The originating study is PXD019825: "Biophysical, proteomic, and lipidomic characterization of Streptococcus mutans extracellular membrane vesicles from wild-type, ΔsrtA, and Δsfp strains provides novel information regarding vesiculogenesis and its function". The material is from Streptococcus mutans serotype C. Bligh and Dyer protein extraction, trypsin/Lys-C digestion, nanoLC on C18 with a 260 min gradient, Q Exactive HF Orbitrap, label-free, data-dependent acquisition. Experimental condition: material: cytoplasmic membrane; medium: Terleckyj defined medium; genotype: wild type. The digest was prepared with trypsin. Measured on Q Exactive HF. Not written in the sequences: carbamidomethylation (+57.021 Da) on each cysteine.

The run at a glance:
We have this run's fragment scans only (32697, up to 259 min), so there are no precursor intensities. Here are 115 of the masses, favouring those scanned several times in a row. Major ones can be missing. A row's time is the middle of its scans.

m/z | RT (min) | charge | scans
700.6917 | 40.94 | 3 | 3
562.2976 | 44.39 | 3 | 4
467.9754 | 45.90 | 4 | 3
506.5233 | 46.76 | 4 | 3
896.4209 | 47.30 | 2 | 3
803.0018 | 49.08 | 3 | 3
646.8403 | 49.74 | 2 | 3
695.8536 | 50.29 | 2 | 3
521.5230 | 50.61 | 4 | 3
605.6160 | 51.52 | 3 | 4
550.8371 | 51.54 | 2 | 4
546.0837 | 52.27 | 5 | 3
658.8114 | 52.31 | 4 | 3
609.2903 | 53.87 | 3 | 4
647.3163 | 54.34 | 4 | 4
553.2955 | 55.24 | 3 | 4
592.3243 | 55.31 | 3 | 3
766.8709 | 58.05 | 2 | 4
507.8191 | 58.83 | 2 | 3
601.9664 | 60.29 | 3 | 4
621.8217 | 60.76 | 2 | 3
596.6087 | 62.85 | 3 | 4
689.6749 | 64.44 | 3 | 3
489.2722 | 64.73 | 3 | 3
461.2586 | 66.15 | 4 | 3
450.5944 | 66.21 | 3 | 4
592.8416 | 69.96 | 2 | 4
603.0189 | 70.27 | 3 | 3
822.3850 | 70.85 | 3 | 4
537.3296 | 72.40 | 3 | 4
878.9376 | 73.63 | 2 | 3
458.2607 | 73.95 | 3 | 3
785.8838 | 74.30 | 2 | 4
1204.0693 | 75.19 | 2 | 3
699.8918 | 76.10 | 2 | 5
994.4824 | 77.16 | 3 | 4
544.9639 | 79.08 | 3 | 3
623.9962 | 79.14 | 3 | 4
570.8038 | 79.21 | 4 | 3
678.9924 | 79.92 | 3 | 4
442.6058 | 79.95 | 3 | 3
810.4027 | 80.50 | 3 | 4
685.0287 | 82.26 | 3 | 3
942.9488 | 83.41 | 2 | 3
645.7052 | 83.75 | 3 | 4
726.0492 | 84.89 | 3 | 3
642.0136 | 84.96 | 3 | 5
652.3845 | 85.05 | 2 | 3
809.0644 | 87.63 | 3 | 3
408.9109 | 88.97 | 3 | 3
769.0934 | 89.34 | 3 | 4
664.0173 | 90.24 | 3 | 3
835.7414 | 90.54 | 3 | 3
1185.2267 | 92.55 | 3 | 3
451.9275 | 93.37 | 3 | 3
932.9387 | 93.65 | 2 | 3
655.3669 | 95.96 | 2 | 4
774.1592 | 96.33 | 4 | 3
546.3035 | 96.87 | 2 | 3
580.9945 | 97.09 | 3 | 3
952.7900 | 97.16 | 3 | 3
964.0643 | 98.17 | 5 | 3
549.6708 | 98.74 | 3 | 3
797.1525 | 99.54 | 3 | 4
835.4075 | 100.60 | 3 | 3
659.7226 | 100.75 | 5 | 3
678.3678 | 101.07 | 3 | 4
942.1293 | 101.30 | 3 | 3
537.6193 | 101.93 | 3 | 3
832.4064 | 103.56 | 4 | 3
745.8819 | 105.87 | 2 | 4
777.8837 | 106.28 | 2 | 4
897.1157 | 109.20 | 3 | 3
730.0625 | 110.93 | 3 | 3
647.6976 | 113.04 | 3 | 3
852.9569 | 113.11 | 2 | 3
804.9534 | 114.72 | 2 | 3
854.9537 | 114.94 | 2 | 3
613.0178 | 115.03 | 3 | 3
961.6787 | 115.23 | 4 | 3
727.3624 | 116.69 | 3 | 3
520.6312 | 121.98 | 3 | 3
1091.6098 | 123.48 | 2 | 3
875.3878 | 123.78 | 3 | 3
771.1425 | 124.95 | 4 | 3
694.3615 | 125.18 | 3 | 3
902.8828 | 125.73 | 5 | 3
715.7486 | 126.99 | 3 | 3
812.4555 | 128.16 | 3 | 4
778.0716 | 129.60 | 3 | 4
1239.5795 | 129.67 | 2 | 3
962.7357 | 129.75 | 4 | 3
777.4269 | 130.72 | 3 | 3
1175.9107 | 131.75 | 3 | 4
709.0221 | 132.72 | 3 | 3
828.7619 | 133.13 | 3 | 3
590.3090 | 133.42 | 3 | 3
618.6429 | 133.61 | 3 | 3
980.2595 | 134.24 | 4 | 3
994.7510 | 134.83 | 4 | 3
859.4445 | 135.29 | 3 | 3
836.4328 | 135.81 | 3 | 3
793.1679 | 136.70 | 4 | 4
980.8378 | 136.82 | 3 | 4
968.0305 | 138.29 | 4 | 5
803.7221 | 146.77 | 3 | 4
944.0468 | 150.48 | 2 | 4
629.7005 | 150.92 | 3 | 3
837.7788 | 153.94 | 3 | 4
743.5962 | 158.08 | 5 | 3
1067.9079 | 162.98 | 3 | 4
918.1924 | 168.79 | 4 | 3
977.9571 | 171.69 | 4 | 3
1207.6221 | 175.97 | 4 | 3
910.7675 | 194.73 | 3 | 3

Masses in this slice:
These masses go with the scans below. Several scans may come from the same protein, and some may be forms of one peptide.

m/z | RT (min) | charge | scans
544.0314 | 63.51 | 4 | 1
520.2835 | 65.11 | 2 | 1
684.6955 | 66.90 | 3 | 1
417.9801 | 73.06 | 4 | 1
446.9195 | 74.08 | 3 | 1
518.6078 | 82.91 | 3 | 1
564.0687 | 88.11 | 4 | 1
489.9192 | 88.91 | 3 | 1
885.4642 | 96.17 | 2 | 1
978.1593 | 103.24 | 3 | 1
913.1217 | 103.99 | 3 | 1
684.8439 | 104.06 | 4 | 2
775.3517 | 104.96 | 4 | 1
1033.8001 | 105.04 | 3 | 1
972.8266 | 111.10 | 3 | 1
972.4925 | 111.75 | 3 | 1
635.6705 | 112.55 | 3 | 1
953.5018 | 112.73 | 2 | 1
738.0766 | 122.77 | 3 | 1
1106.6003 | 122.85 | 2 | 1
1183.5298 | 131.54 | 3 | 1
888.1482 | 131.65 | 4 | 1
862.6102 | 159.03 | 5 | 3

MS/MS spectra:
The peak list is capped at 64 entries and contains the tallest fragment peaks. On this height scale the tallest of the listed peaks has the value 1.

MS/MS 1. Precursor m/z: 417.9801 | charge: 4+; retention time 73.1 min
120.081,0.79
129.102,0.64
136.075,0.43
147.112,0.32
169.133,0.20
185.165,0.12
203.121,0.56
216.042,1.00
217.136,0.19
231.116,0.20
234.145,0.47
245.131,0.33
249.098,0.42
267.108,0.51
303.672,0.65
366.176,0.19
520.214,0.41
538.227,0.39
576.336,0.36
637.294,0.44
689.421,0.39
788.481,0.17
Best match: EHVGDVLMVIVKDSK (prob. 99%)
From: DUF4479 and tRNA-binding domain-containing protein (IGS65_008790, A0AAX1K243)
Assignments: y1-H2O at 129.102, y1 at 147.112, MV-CO internal at 203.121, LM-CO internal at 217.136, MV internal at 231.116, y2 at 234.145, LM internal at 245.131, b2-H2O at 249.098, b2 at 267.108, b3 at 366.176, b5-H2O at 520.214, b5 at 538.227, y5 at 576.336, b6 at 637.294, y6 at 689.421, y7 at 788.481

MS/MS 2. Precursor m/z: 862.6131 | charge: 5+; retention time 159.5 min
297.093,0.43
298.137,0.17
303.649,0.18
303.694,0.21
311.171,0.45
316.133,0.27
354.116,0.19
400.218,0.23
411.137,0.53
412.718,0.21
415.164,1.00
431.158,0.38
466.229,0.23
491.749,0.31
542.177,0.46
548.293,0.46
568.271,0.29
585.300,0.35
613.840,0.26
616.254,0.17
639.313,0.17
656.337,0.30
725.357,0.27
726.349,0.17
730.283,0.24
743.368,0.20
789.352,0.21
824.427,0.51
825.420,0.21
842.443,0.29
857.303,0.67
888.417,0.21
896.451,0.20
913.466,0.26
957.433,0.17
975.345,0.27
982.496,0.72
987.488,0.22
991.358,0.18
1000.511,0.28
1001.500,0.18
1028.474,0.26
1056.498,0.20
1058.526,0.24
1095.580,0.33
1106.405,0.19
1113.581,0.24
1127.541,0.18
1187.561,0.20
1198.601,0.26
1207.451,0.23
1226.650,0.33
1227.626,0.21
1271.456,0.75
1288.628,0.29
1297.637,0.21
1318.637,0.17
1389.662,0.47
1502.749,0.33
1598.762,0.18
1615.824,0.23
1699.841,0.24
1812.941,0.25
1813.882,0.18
Best match: unknown

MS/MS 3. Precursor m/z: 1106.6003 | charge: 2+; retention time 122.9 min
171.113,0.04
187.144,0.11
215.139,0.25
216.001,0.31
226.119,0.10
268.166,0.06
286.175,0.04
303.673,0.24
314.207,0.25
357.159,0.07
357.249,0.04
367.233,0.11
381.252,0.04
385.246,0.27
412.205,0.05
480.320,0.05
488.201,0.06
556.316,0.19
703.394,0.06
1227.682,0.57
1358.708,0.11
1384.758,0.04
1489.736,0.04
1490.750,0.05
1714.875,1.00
Best match: TIVALPGAMMPSGGLIFPGNLR (prob. 90%)
From: DUF4479 and tRNA-binding domain-containing protein (IGS65_008790, A0AAX1K243)
Assignments: VA internal at 171.113, a2 at 187.144, b2 at 215.139, PGA internal at 226.119, LPG internal at 268.166, b3 at 314.207, PGAM internal at 357.159, a4 at 357.249, b4-H2O at 367.233, VALP internal at 381.252, b4 at 385.246, b5-H2O at 480.320, PGAMM internal at 488.201, y5 at 556.316, y6 at 703.394, y12 at 1227.682, y13 at 1358.708, y14 at 1489.736, y14 iso1 at 1490.750, y17 at 1714.875

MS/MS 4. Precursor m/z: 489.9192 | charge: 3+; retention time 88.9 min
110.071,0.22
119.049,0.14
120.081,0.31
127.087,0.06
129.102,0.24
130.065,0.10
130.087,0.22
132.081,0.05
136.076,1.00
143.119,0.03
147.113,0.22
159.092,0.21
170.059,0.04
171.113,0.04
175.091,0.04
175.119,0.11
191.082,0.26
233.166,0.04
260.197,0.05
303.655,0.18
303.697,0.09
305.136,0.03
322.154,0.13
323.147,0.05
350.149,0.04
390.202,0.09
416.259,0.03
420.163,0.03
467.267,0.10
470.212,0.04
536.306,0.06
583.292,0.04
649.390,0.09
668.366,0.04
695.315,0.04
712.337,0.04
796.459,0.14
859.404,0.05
Best match: YWANHFIEFLK (prob. 99%)
From: Alpha/beta hydrolase (IGS65_001765, A0AAX1K398)
Assignments: imm(H) at 110.071, imm(F) at 120.081, y1-H2O at 129.102, y1-NH3 at 130.087, imm(Y) at 136.076, y1 at 147.113, imm(W) at 159.092, y2 at 260.197, a2 at 322.154, ANH internal at 323.147, b2 at 350.149, FIE internal at 390.202, y7^2+ at 467.267, ANHF internal at 470.212, y4 at 536.306, y5 at 649.390, y6 at 796.459

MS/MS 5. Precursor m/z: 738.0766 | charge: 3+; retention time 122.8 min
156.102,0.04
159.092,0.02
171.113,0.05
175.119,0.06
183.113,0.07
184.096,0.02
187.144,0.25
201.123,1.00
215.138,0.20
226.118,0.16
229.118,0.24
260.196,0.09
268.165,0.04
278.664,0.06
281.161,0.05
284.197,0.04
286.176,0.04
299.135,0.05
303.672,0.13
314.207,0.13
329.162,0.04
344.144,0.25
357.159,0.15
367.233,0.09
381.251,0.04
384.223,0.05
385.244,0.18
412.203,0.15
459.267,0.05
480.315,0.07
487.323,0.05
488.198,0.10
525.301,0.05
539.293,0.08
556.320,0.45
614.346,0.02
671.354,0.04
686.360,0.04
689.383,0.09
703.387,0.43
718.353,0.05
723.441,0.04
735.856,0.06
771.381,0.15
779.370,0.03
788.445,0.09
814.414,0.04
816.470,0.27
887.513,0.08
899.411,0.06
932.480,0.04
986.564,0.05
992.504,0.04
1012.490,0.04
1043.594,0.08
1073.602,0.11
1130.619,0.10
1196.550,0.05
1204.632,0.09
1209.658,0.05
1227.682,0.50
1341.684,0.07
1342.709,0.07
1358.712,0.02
Same neutral mass as scan 3, at another charge and at about the same time. Shared peaks include scan 3's b2, b3, b4, y5, y6, y12 and y13.
Best match: TIVALPGAMMPSGGLIFPGNLR (prob. 90%)
From: DUF4479 and tRNA-binding domain-containing protein (IGS65_008790, A0AAX1K243)
Assignments: VA internal at 171.113, y1 at 175.119, a2 at 187.144, b2 at 215.138, PGA internal at 226.118, LPG internal at 268.165, y5^2+ at 278.664, IVA internal at 284.197, PSGG internal at 299.135, b3 at 314.207, PGAM internal at 357.159, b4-H2O at 367.233, VALP internal at 381.251, b4 at 385.244, y4 at 459.267, b5-H2O at 480.315, PGAMM internal at 488.198, PSGGLI internal at 525.301, y5-NH3 at 539.293, y5 at 556.320, y12^2+ at 614.346, y13-NH3^2+ at 671.354, y6-NH3 at 686.360, y6 at 703.387, b8 at 723.441, y7 at 816.470, y9 at 986.564, y10 at 1043.594, y11 at 1130.619, y12-H2O at 1209.658, y12 at 1227.682, y13-NH3 at 1341.684, y13 at 1358.712
Probable second peptide in the scan: DLDIENGIHMWVVSDNLLK (3+, m/z 737.71): b2 at 229.118, y2 at 260.196, b3 at 344.144, y4 at 487.323, y6 at 689.383, y7 at 788.445, y8 at 887.513, y9 at 1073.602, y10 at 1204.632

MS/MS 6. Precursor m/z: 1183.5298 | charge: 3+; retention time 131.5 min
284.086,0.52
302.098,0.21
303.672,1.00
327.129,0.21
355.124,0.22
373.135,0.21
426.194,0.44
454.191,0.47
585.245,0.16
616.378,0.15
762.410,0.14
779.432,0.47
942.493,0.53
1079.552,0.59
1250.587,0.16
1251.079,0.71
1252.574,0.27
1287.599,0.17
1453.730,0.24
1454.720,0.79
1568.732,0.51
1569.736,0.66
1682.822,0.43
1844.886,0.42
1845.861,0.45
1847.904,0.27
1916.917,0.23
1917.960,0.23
Best match: EGDAVDDEFAPNMNQAYIDCTLHYYQSLLR (prob. 90%)
From: Alpha/beta hydrolase (IGS65_001765, A0AAX1K398)
Assignments: b3-H2O at 284.086, b3 at 302.098, b4-H2O at 355.124, b4 at 373.135, b5-H2O at 454.191, PNMNQ internal at 585.245, y5 at 616.378, y6-NH3 at 762.410, y6 at 779.432, y7 at 942.493, y8 at 1079.552, y20^2+ at 1250.587, y11 at 1453.730, y12 at 1568.732, y12 iso1 at 1569.736, y14 at 1844.886

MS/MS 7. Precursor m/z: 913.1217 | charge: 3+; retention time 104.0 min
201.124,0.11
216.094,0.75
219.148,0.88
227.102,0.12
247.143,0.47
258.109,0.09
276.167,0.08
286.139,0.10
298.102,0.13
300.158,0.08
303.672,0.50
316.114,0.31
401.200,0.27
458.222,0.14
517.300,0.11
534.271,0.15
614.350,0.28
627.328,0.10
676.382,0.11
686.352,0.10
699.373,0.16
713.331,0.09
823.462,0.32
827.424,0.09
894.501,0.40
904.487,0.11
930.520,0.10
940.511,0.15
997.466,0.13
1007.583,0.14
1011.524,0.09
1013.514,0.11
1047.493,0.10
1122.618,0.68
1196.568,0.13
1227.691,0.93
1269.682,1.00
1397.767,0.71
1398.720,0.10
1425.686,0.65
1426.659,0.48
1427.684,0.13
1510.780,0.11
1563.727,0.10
Best match: FVVGEIVEMVAHPDSDHLNICQVK selected as M+1 (prob. 40%); FVVGEIVEMVAHPDSDHLN[Deamidated]ICQVK (prob. 20%); something unlisted (prob. 40%)
A deamidated peptide is hard to tell from a heavier isotope of the unmodified one.
From: DUF4479 and tRNA-binding domain-containing protein (IGS65_008790, A0AAX1K243), if the peptide is right
Assignments under the best match: a2 at 219.148, b2 at 247.143, VGE internal at 286.139, y4 at 534.271, y12^2+ at 713.331, y8 at 1011.524, y10-NH3 at 1196.568, y12 at 1425.686

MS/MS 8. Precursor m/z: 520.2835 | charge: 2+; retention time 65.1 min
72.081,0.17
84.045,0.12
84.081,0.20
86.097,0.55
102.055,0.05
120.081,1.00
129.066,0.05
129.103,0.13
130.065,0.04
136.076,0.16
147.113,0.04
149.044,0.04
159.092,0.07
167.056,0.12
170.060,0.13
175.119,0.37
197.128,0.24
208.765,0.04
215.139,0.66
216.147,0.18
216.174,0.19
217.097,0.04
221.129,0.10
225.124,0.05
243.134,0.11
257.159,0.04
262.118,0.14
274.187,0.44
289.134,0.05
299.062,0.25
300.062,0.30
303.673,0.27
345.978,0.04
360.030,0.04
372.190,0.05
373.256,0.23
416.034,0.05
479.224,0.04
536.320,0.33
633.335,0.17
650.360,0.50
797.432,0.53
Best match: ELFNYVVR (prob. 99%)
From: Gamma-glutamyl-gamma-aminobutyrate hydrolase family protein (IGS65_002975, A0AAX1K3U5)
Assignments: imm(V) at 72.081, imm(E-H2O) at 84.045, imm(L/I) at 86.097, a1 at 102.055, imm(F) at 120.081, imm(Y) at 136.076, y1 at 175.119, a2 at 215.139, b2-H2O at 225.124, b2 at 243.134, y2-NH3 at 257.159, FN internal at 262.118, y2 at 274.187, b3-H2O at 372.190, y3 at 373.256, y4 at 536.320, y5-NH3 at 633.335, y5 at 650.360, y6 at 797.432

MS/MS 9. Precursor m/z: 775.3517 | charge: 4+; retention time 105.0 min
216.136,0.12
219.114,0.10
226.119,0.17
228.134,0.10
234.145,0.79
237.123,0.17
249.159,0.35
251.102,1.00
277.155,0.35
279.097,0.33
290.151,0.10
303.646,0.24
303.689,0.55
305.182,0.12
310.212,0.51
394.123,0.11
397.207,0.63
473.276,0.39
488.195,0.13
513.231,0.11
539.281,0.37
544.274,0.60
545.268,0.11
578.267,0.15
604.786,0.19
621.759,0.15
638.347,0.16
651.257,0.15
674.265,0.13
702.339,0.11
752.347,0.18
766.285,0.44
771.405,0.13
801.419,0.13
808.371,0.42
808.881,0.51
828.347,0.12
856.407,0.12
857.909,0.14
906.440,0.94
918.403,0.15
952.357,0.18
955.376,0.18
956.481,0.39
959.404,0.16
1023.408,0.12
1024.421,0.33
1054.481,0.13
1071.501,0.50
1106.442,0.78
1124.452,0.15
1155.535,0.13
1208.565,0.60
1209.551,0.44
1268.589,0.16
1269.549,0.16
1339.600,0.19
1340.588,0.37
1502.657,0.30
Best match: DYDKEDWATYPVLYMHDGQNIFYSK (prob. 99%)
From: Alpha/beta hydrolase (IGS65_001765, A0AAX1K398)
Assignments: y2-H2O at 216.136, NI internal at 228.134, y2 at 234.145, LY-CO internal at 249.159, a2 at 251.102, LY internal at 277.155, b2 at 279.097, PVL internal at 310.212, b3 at 394.123, y3 at 397.207, YPVL internal at 473.276, DKED internal at 488.195, y4 at 544.274, y10^2+ at 604.786, b5 at 651.257, b6 at 766.285, y6 at 771.405, y13^2+ at 808.371, y14^2+ at 857.909, y15^2+ at 906.440, b7 at 952.357, y8 at 956.481, b8 at 1023.408, y9-NH3 at 1054.481, y9 at 1071.501, b9-H2O at 1106.442, b9 at 1124.452, y10 at 1208.565, b21-NH3^2+ at 1269.549, y11 at 1339.600, y12 at 1502.657

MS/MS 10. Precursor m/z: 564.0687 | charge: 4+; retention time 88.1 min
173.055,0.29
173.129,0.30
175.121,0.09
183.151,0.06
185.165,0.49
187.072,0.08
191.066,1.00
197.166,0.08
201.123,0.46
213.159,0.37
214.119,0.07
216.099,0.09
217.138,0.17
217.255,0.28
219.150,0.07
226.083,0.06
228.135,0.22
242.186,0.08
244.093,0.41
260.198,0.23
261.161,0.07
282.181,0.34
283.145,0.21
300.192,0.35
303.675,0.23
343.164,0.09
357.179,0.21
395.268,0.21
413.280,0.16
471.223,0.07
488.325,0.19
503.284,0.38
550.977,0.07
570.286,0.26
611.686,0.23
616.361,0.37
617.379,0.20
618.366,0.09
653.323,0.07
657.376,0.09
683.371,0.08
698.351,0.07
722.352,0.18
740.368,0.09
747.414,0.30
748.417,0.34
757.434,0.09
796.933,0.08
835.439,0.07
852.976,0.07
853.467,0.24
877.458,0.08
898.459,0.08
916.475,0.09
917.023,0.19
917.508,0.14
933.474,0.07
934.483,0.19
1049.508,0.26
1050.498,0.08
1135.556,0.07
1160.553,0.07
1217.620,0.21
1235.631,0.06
Best match: KIFVKPAVDLSDISHVTLVGD (prob. 90%)
From: Cell shape-determining protein MreC (mreC, A0AAX1K1D3)
Assignments: y2-H2O at 173.055, y2 at 191.066, b2 at 242.186, b4 at 488.325, b15^3+ at 550.977, b12^2+ at 657.376, b14^2+ at 757.434, b17-H2O^2+ at 917.023, b17-NH3^2+ at 917.508

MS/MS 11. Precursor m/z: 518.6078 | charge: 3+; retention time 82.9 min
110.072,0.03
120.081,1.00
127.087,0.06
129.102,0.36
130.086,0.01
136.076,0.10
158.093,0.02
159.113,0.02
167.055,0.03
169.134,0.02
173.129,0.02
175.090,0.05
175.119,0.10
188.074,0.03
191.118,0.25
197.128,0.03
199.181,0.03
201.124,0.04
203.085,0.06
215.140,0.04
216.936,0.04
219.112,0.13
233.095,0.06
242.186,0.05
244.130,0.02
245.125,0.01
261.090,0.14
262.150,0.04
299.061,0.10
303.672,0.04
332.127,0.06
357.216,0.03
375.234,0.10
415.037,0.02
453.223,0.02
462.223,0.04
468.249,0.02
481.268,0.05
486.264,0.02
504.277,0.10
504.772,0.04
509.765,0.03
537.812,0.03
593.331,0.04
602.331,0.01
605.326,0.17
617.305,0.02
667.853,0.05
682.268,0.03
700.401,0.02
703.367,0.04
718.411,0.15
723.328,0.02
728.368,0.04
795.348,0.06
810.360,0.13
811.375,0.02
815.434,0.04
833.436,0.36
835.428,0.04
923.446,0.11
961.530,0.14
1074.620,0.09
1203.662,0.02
Best match: FAMELKDLTELSR selected as M+1 (prob. 90%)
From: Aspartate--tRNA(Asp/Asn) ligase (aspS1, Q8DSG3)
Assignments: imm(F) at 120.081, y1-NH3 at 158.093, LS-CO internal at 173.129, AM-CO internal at 175.090, y1 at 175.119, a2 at 191.118, LT-H2O internal at 197.128, LS internal at 201.124, AM internal at 203.085, LT internal at 215.140, b2 at 219.112, ME-CO internal at 233.095, LK internal at 242.186, y4-NH3^2+ at 244.130, y2-NH3 at 245.125, ME internal at 261.090, y2 at 262.150, AME internal at 332.127, LKD internal at 357.216, y3 at 375.234, y8^2+ at 481.268, y4-H2O at 486.264, y4 at 504.277, y9^2+ at 537.812, y10-H2O^2+ at 593.331, y10^2+ at 602.331, y5 at 605.326, y11^2+ at 667.853, y6-H2O at 700.401, y12^2+ at 703.367, y6 at 718.411, y7 at 833.436, y8 at 961.530, y9 at 1074.620, y10 at 1203.662

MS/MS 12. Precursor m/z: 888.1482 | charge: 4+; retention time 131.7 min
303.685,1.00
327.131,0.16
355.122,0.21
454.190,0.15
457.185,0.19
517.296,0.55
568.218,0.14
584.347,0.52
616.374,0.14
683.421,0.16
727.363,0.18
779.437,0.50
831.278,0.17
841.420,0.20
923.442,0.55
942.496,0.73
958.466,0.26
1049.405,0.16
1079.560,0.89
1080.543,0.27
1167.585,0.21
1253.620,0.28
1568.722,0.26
Best match: EGDAVDDEFAPNMNQAYIDCTLHYYQSLLR selected as M+1 (prob. 70%); EGDAVDDEFAPNMN[Deamidated]QAYIDCTLHYYQSLLR (prob. 5%); EGDAVDDEFAPN[Deamidated]MNQAYIDCTLHYYQSLLR (prob. 5%); something unlisted (prob. 20%)
A deamidated peptide is hard to tell from a heavier isotope of the unmodified one.
From: Alpha/beta hydrolase (IGS65_001765, A0AAX1K398)
Assignments under the best match: YY internal at 327.131, b4-H2O at 355.122, b5-H2O at 454.190, PNMN internal at 457.185, y5 at 616.374, y11^2+ at 727.363, y6 at 779.437, y13^2+ at 841.420, y7 at 942.496, y15^2+ at 958.466, b10 at 1049.405, y8 at 1079.560, y12 at 1568.722

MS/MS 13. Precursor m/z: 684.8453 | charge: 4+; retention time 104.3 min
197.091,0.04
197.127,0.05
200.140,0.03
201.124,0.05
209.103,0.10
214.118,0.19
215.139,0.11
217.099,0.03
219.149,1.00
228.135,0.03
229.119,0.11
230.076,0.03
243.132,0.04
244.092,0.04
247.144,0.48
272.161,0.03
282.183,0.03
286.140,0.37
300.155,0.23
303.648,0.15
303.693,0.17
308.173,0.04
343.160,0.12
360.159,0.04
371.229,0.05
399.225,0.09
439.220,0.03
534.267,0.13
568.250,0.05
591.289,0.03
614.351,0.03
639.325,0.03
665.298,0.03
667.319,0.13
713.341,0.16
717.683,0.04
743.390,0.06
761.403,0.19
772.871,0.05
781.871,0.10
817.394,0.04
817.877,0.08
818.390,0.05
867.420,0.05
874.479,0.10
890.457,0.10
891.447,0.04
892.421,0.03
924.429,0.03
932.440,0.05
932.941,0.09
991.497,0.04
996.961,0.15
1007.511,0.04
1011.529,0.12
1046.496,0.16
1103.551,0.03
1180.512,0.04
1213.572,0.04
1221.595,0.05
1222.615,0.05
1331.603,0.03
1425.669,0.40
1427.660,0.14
Best match: FVVGEIVEMVAHPDSDHLNICQVK (prob. 90%)
From: DUF4479 and tRNA-binding domain-containing protein (IGS65_008790, A0AAX1K243)
Assignments: LN-CO internal at 200.140, VE-CO internal at 201.124, AH internal at 209.103, EI-CO internal at 215.139, a2 at 219.149, LN internal at 228.135, VE internal at 229.119, EI internal at 243.132, b2 at 247.144, VGE internal at 286.140, GEI internal at 300.155, VAH internal at 308.173, VEM internal at 360.159, VGEI internal at 399.225, y4 at 534.267, y12^2+ at 713.341, y6 at 761.403, y13-H2O^2+ at 772.871, y13^2+ at 781.871, y14^2+ at 817.394, y7 at 874.479, y16^2+ at 932.440, y16^2+ iso1 at 932.941, y17^2+ at 996.961, y8 at 1011.529, y18^2+ at 1046.496, y12 at 1425.669

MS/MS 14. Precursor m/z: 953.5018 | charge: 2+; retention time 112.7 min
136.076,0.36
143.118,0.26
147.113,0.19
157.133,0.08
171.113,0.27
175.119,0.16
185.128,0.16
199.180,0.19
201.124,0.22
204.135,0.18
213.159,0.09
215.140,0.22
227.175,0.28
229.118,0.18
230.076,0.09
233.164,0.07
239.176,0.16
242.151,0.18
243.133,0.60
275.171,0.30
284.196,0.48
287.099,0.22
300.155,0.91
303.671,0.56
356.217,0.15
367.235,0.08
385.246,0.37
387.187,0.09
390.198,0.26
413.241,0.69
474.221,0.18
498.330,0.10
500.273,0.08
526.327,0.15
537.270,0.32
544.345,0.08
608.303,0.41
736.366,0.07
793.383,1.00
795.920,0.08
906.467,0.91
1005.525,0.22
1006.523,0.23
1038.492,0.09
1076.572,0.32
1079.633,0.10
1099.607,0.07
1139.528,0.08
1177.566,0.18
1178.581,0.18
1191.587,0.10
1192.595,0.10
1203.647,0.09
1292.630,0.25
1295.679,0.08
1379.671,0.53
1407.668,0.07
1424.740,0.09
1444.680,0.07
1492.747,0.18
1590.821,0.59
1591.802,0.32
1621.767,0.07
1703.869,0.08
Best match: GIIELSTDAVIGQAFDAGK selected as M+1 (prob. 99%)
From: DUF4479 and tRNA-binding domain-containing protein (IGS65_008790, A0AAX1K243)
Assignments: a2 at 143.118, y1 at 147.113, b2 at 171.113, II-CO internal at 199.180, LS internal at 201.124, y2 at 204.135, VI internal at 213.159, IE-CO internal at 215.140, II internal at 227.175, IE internal at 243.133, y3 at 275.171, b3 at 284.196, IIE internal at 356.217, a4 at 385.246, TDAV internal at 387.187, y4 at 390.198, b4 at 413.241, a5 at 498.330, b5 at 526.327, y5 at 537.270, y6 at 608.303, y7 at 736.366, y8 at 793.383, y9 at 906.467, y10 at 1005.525, y10 iso1 at 1006.523, y11 at 1076.572, y12 at 1191.587, y12 iso1 at 1192.595, y13 at 1292.630, y14 at 1379.671, y15 at 1492.747

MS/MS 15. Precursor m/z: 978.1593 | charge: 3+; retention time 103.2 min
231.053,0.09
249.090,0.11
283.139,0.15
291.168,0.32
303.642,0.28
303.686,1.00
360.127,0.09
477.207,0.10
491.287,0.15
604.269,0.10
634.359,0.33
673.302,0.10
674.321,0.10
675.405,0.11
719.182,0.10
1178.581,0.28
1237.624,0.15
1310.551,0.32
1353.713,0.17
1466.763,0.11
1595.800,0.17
Best match: VVETM[Oxidation]PNAMFTVELENGHQILATVSGK selected as M+1 (prob. 30%); VVETMPNAM[Oxidation]FTVELENGHQILATVSGK selected as M+1 (prob. 25%); something unlisted (prob. 45%)
The site of the modification is ambiguous.
From: Translation initiation factor IF-1 (infA, Q8DS34), if the peptide is right
Assignments under the best match: PNA internal at 283.139, y3 at 291.168, y5 at 491.287, y7 at 675.405, y22^2+ at 1178.581, y13 at 1353.713

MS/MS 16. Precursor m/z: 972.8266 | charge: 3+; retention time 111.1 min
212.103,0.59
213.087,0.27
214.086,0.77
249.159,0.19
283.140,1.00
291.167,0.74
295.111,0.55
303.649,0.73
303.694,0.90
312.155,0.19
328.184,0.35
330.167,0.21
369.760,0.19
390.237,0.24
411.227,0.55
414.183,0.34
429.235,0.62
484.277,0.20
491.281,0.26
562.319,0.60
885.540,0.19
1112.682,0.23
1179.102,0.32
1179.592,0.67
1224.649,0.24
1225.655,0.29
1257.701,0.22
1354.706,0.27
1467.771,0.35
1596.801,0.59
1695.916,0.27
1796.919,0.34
Best match: VVETMPNAMFTVELEN[Deamidated]GHQILATVSGK (prob. 85%); VVETMPNAMFTVELENGHQ[Deamidated]ILATVSGK (prob. 10%)
The site of the modification is ambiguous.
From: Translation initiation factor IF-1 (infA, Q8DS34)
Assignments under the best match: PN internal at 212.103, PNA internal at 283.140, y3 at 291.167, VET-H2O internal at 312.155, b3 at 328.184, VET internal at 330.167, y4 at 390.237, b4-H2O at 411.227, MPNA internal at 414.183, b4 at 429.235, y5 at 491.281, y6 at 562.319, y22^2+ at 1179.102, y12 at 1225.655, y13 at 1354.706, y14 at 1467.771, y15 at 1596.801, y16 at 1695.916, y17 at 1796.919

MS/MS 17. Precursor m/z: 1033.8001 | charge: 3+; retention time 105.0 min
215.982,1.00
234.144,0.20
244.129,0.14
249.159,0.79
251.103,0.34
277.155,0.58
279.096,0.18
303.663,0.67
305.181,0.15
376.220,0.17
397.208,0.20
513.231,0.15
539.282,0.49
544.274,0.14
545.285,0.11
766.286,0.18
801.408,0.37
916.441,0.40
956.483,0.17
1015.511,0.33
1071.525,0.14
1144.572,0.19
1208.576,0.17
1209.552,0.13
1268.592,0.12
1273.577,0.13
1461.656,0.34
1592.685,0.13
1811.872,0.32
Best match: DYDKEDWATYPVLYMHDGQNIFYSK selected as M+1 (prob. 90%)
From: Alpha/beta hydrolase (IGS65_001765, A0AAX1K398)
Assignments: y2 at 234.144, a2 at 251.103, b2 at 279.096, VLY internal at 376.220, y3 at 397.208, y4 at 544.274, b6 at 766.286, y8 at 956.483, y10 at 1208.576, y15 at 1811.872

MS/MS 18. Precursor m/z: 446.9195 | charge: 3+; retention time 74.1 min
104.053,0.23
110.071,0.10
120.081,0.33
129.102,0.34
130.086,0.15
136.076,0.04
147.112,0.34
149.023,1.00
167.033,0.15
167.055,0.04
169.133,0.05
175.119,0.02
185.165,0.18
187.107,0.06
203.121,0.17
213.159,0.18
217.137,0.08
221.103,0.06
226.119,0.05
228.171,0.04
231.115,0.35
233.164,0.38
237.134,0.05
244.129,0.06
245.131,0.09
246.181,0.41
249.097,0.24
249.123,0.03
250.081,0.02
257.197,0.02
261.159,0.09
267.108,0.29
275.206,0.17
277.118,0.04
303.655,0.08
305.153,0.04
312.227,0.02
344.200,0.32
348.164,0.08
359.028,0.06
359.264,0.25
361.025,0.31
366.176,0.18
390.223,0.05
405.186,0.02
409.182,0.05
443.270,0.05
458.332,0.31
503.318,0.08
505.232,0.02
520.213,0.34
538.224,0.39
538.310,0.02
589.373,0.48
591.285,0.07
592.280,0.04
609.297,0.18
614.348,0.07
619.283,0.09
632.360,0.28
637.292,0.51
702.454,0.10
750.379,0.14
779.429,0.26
Against scan 1, this peptide measures about 330.15 Da lighter. Shared peaks include scan 1's b2, b3, b5, b6 and y1. Moved by the same mass: scan 1's y5 to 246.181 (y2 here), y6 to 359.264 (y3 here), y7 to 458.332 (y4 here).
Best match: EHVGDVLMVIVK (prob. 99%)
From: DUF4479 and tRNA-binding domain-containing protein (IGS65_008790, A0AAX1K243)
Assignments: imm(M) at 104.053, imm(H) at 110.071, y1-H2O at 129.102, y1-NH3 at 130.086, y1 at 147.112, VL-CO internal at 185.165, MV-CO internal at 203.121, VL internal at 213.159, LM-CO internal at 217.137, y2-H2O at 228.171, MV internal at 231.115, HV internal at 237.134, LM internal at 245.131, y2 at 246.181, b2-H2O at 249.097, b2 at 267.108, VIV internal at 312.227, VLM internal at 344.200, b3-H2O at 348.164, y3 at 359.264, b3 at 366.176, b4-H2O at 405.186, HVGD internal at 409.182, VLMV internal at 443.270, y4 at 458.332, b5-H2O at 520.213, b5 at 538.224, y5 at 589.373, a6 at 609.297, b6-H2O at 619.283, b6 at 637.292, y6 at 702.454, b7 at 750.379

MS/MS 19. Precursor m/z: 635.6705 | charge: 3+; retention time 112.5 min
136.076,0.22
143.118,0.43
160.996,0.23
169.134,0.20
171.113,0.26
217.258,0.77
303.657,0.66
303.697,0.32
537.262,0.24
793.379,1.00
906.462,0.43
Best match: GIIELSTDAVIGQAFDAGK (prob. 60%); something unlisted (prob. 40%)
From: DUF4479 and tRNA-binding domain-containing protein (IGS65_008790, A0AAX1K243), if the peptide is right
Assignments: a2 at 143.118, b2 at 171.113, y5 at 537.262, y8 at 793.379, y9 at 906.462

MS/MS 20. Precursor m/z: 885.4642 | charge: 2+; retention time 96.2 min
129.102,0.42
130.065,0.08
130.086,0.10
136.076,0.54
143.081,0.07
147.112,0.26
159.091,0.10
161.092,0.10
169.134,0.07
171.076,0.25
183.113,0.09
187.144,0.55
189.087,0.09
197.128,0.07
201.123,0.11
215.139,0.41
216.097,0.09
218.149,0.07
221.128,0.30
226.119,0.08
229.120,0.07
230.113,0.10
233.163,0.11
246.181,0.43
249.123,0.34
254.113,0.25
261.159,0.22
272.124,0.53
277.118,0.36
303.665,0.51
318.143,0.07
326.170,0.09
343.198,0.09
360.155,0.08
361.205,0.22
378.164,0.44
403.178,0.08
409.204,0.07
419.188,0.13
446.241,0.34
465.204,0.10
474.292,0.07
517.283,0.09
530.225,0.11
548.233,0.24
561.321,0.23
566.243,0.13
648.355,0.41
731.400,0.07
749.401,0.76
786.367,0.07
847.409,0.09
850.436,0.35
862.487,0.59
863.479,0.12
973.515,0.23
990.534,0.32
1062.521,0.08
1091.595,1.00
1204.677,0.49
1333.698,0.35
Best match: TSTFEITQLTSSLDVK (prob. 99%)
From: Cell shape-determining protein MreC (mreC, A0AAX1K1D3)
Assignments: y1-H2O at 129.102, y1-NH3 at 130.086, y1 at 147.112, a2 at 161.092, b2-H2O at 171.076, SL-H2O internal at 183.113, IT-CO internal at 187.144, b2 at 189.087, IT-H2O internal at 197.128, SL internal at 201.123, IT internal at 215.139, TF-CO internal at 221.128, LD internal at 229.120, TQ internal at 230.113, y2 at 246.181, TF internal at 249.123, b3-H2O at 272.124, FE internal at 277.118, y3-H2O at 343.198, TFE-H2O internal at 360.155, y3 at 361.205, TFE internal at 378.164, SSLD internal at 403.178, b4-H2O at 419.188, y4 at 474.292, b5-H2O at 548.233, y5 at 561.321, b5 at 566.243, y6 at 648.355, y7-H2O at 731.400, y7 at 749.401, y8 at 862.487, y9-NH3 at 973.515, y9 at 990.534, y10 at 1091.595, y11 at 1204.677, y12 at 1333.698

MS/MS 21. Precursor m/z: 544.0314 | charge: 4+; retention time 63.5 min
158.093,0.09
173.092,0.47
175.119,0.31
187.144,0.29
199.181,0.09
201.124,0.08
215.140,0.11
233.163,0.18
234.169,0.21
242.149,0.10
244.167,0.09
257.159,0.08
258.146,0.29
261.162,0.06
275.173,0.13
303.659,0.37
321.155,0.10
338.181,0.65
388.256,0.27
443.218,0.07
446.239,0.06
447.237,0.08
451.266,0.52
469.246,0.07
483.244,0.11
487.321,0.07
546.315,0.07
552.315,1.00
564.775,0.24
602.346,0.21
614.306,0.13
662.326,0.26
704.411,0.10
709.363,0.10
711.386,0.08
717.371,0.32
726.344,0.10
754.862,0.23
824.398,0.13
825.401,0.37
Best match: VTVEM[Oxidation]SPYDLTRGRITYR (prob. 60%); something unlisted (prob. 40%)
From: Translation initiation factor IF-1 (infA, Q8DS34), if the peptide is right
Assignments: y1-NH3 at 158.093, y1 at 175.119, b2 at 201.124, y2-NH3 at 321.155, y2 at 338.181, y4 at 552.315

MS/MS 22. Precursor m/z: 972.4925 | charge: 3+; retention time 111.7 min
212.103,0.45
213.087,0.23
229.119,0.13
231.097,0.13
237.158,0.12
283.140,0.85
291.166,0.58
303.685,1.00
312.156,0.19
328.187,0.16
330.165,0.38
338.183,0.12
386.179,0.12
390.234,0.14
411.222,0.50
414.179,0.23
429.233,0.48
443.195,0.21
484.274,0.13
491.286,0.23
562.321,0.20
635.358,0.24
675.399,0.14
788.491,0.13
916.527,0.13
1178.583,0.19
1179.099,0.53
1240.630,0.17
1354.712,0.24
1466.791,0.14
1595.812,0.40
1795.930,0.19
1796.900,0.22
Against scan 16, this peptide measures about 1.00 Da lighter. Recurring here: that scan's b3, b4, y3, y4, y5 and y6. Moved by the same mass, divided by the ion's charge: that scan's y14 to 1466.791, y15 to 1595.812, y17 to 1795.930, y22^2+ to 1178.583.
Best match: VVETMPNAMFTVELENGHQILATVSGK (prob. 90%)
From: Translation initiation factor IF-1 (infA, Q8DS34)
Assignments: PNA internal at 283.140, y3 at 291.166, VET-H2O internal at 312.156, b3 at 328.187, VET internal at 330.165, y4 at 390.234, b4-H2O at 411.222, MPNA internal at 414.179, b4 at 429.233, y5 at 491.286, y6 at 562.321, y7 at 675.399, y8 at 788.491, y22^2+ at 1178.583, y14 at 1466.791, y15 at 1595.812, y17 at 1795.930

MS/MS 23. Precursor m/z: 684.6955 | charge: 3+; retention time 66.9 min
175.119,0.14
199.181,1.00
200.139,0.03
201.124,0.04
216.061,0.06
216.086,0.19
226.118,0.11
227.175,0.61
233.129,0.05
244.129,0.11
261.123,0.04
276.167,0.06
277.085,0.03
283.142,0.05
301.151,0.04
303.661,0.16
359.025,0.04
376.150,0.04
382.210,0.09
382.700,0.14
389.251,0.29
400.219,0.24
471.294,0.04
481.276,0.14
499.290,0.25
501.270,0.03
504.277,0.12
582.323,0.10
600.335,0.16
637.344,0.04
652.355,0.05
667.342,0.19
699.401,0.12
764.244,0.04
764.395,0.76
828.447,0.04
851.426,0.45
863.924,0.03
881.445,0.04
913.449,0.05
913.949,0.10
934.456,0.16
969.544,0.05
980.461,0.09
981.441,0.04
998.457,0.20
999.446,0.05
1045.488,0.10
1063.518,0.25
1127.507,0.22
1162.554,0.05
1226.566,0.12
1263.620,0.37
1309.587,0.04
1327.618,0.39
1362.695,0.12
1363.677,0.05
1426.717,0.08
Best match: ILVGDKVTVEM[Oxidation]SPYDLTR (prob. 99%)
From: Translation initiation factor IF-1 (infA, Q8DS34)
Assignments: y1 at 175.119, a2 at 199.181, VT internal at 201.124, b2 at 227.175, PY-CO internal at 233.129, y4-NH3^2+ at 244.129, PY internal at 261.123, y2 at 276.167, EM[Oxidation] internal at 277.085, GDK internal at 301.151, PYD internal at 376.150, y6^2+ at 382.700, y3 at 389.251, VGDK internal at 400.219, y4 at 504.277, y5 at 667.342, y6 at 764.395, y7 at 851.426, y15^2+ at 863.924, y16^2+ at 913.449, y16^2+ iso1 at 913.949, y8-NH3 at 981.441, y8 at 998.457, y9 at 1127.507, y10 at 1226.566, y11-CH4SO at 1263.620, y11 at 1327.618, y12-CH4SO at 1362.695

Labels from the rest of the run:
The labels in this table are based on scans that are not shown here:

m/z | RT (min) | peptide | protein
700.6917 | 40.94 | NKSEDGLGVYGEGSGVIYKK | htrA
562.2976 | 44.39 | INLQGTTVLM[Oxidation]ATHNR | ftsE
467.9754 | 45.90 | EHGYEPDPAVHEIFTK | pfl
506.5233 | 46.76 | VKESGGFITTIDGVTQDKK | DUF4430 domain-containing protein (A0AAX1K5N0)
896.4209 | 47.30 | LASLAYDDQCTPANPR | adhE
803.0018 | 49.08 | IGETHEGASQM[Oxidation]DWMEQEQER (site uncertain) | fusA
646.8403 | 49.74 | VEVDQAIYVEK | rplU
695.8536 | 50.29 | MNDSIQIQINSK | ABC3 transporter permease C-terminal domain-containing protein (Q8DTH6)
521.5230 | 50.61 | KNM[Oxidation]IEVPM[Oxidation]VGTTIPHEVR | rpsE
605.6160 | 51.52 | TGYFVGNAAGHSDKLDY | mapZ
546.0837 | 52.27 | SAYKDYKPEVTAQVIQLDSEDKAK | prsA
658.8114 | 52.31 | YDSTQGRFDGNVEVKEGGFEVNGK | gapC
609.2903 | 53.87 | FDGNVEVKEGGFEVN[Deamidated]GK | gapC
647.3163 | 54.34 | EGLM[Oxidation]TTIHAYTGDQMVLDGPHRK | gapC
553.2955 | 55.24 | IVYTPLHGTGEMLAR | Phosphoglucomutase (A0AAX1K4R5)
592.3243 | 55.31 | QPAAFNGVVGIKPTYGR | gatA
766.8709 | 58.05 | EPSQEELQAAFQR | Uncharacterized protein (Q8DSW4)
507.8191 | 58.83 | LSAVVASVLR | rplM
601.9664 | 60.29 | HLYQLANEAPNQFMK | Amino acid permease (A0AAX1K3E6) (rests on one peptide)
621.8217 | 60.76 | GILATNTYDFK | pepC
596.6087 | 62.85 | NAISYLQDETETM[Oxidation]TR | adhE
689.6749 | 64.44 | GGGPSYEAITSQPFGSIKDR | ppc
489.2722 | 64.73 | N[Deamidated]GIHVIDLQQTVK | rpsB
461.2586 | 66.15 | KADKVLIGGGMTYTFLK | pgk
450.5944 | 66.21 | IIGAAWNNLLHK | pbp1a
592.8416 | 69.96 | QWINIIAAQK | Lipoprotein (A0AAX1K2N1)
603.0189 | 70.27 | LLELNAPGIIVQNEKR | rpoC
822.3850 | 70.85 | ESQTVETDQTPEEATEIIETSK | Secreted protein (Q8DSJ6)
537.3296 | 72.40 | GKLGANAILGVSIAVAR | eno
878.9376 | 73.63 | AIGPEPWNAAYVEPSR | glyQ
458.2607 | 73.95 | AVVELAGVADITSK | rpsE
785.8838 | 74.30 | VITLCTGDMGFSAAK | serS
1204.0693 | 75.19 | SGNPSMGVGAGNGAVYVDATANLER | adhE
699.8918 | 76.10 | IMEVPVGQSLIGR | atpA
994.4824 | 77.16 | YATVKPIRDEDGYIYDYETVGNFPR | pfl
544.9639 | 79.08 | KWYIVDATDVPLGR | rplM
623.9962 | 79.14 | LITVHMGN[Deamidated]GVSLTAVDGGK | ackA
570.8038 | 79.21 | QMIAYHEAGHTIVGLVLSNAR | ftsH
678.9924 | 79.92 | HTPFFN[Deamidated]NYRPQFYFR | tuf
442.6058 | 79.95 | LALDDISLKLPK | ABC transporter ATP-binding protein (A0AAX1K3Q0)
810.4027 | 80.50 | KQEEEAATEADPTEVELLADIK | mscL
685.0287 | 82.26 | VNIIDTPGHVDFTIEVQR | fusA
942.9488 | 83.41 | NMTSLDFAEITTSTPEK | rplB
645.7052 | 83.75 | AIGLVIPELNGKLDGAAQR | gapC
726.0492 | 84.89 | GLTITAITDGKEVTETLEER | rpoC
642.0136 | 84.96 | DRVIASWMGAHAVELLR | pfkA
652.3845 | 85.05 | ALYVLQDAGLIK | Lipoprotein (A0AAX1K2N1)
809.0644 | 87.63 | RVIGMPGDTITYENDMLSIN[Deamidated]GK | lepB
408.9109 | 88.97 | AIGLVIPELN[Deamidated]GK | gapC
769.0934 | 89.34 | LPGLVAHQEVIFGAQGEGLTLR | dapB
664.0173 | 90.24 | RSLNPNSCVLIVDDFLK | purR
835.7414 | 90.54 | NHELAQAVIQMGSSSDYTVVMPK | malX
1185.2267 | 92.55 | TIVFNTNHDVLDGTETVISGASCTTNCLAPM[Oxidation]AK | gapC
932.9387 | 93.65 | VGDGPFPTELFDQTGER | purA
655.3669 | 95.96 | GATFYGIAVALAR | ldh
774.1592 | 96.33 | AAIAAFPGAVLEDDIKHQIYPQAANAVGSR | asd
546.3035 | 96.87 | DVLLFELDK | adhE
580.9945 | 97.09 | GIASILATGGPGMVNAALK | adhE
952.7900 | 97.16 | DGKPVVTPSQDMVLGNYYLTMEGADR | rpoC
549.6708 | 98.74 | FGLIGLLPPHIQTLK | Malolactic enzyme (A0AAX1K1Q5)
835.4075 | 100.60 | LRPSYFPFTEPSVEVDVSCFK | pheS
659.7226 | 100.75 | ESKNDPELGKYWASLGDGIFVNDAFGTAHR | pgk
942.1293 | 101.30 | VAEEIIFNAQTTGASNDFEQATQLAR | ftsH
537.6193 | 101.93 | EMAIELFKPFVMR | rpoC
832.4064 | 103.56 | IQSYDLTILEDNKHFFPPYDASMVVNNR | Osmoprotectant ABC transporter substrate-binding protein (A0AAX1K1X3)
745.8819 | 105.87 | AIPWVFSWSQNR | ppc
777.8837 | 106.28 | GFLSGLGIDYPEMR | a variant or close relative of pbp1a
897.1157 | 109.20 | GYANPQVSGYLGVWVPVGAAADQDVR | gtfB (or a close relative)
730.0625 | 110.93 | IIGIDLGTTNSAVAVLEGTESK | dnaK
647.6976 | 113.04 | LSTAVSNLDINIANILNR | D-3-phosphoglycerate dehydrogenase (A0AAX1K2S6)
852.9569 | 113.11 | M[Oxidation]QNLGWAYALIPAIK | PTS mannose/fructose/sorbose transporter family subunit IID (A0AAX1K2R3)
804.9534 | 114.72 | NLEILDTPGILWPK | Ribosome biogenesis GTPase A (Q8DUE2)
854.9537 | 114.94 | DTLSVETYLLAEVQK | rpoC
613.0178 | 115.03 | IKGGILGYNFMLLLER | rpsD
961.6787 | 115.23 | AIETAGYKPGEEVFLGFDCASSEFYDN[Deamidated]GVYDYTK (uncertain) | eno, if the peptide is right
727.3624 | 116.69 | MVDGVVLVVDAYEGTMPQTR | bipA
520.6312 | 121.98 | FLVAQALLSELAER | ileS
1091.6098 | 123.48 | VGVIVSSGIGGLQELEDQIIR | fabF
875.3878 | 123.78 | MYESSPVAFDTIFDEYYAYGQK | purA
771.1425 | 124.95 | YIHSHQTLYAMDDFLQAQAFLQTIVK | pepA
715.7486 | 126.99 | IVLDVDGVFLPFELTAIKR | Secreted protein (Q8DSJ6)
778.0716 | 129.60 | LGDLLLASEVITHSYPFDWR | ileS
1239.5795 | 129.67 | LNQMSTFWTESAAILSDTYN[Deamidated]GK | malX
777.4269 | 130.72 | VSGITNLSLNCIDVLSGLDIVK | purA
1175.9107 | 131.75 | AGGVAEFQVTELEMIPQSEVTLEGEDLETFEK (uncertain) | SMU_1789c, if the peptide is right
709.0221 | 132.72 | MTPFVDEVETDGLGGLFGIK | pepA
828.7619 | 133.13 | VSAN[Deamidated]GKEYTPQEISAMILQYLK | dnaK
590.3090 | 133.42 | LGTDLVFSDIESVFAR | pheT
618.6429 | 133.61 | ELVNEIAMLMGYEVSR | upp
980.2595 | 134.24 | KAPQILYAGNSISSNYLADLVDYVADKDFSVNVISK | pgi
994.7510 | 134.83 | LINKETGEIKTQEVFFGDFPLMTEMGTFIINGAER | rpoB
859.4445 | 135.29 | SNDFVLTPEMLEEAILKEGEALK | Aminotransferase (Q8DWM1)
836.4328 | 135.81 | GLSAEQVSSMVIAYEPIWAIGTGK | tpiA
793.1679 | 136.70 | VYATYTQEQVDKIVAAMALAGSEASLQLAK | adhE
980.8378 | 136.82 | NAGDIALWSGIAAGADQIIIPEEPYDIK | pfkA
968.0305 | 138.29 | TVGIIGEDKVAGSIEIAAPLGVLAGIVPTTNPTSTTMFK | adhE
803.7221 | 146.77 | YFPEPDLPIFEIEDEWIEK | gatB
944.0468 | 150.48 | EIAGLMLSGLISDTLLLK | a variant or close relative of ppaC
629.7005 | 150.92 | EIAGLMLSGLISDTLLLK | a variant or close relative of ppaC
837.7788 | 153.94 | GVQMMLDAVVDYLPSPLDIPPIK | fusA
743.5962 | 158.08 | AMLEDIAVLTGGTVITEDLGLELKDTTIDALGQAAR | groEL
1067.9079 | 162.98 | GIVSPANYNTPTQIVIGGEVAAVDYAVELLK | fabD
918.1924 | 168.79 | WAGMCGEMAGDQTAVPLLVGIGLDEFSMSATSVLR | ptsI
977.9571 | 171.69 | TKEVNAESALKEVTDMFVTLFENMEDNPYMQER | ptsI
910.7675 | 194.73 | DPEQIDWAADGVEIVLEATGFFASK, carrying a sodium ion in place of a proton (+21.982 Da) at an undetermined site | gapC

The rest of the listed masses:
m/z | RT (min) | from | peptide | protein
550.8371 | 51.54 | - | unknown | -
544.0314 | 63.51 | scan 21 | VTVEM[Oxidation]SPYDLTRGRITYR (uncertain) | infA, if the peptide is right
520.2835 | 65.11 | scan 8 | ELFNYVVR | Gamma-glutamyl-gamma-aminobutyrate hydrolase family protein (A0AAX1K3U5)
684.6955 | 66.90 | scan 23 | ILVGDKVTVEM[Oxidation]SPYDLTR | infA
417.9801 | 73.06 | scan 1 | EHVGDVLMVIVKDSK | DUF4479 and tRNA-binding domain-containing protein (A0AAX1K243)
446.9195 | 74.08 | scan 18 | EHVGDVLMVIVK | DUF4479 and tRNA-binding domain-containing protein (A0AAX1K243)
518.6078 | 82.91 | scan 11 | FAMELKDLTELSR selected as M+1 | aspS1
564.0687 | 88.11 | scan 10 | KIFVKPAVDLSDISHVTLVGD | mreC
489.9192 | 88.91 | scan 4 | YWANHFIEFLK | Alpha/beta hydrolase (A0AAX1K398)
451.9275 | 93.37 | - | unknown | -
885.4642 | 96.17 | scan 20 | TSTFEITQLTSSLDVK | mreC
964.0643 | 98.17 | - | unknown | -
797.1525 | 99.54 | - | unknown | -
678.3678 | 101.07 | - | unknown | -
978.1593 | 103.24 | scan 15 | VVETM[Oxidation]PNAMFTVELENGHQILATVSGK selected as M+1 (only a guess) | infA, if the peptide is right
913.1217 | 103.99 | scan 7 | FVVGEIVEMVAHPDSDHLNICQVK selected as M+1 (only a guess) | DUF4479 and tRNA-binding domain-containing protein (A0AAX1K243), if the peptide is right
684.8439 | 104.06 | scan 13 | FVVGEIVEMVAHPDSDHLNICQVK | DUF4479 and tRNA-binding domain-containing protein (A0AAX1K243)
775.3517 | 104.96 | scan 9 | DYDKEDWATYPVLYMHDGQNIFYSK | Alpha/beta hydrolase (A0AAX1K398)
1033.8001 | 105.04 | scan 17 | DYDKEDWATYPVLYMHDGQNIFYSK selected as M+1 | Alpha/beta hydrolase (A0AAX1K398)
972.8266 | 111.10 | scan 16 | VVETMPNAMFTVELEN[Deamidated]GHQILATVSGK (site uncertain) | infA
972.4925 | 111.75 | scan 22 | VVETMPNAMFTVELENGHQILATVSGK | infA
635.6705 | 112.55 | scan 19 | GIIELSTDAVIGQAFDAGK (uncertain) | DUF4479 and tRNA-binding domain-containing protein (A0AAX1K243), if the peptide is right
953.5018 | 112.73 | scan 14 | GIIELSTDAVIGQAFDAGK selected as M+1 | DUF4479 and tRNA-binding domain-containing protein (A0AAX1K243)
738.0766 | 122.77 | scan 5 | TIVALPGAMMPSGGLIFPGNLR | DUF4479 and tRNA-binding domain-containing protein (A0AAX1K243)
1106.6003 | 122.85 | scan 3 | TIVALPGAMMPSGGLIFPGNLR | DUF4479 and tRNA-binding domain-containing protein (A0AAX1K243)
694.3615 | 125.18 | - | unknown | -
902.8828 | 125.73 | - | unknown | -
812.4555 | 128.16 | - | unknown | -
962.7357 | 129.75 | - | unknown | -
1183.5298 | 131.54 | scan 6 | EGDAVDDEFAPNMNQAYIDCTLHYYQSLLR | Alpha/beta hydrolase (A0AAX1K398)
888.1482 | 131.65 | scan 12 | EGDAVDDEFAPNMNQAYIDCTLHYYQSLLR selected as M+1 (uncertain) | Alpha/beta hydrolase (A0AAX1K398)
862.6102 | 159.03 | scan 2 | unknown | -
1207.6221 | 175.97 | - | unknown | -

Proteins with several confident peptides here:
- Scans 1, 3, 5, 13, 14 and 18: 5 peptides of DUF4479 and tRNA-binding domain-containing protein (IGS65_008790, A0AAX1K243). These scans cover residues 8-22, 96-119, 141-162 and 186-204 of its 208 residues. Scans 7 and 19 may belong here too.
- Scans 4, 6, 9, 12 and 17: 3 peptides of Alpha/beta hydrolase (IGS65_001765, A0AAX1K398). These scans cover residues 37-61, 211-240 and 262-272 of its 277 residues.
- Scans 10 and 20: 2 peptides of Cell shape-determining protein MreC (mreC, A0AAX1K1D3). These scans cover residues 201-216 and 252-272 of its 272 residues.
- Scans 16, 22 and 23: 2 peptides of Translation initiation factor IF-1 (infA, Q8DS34). These scans cover residues 13-39 and 47-64 of its 72 residues. Scans 15 and 21 may belong here too.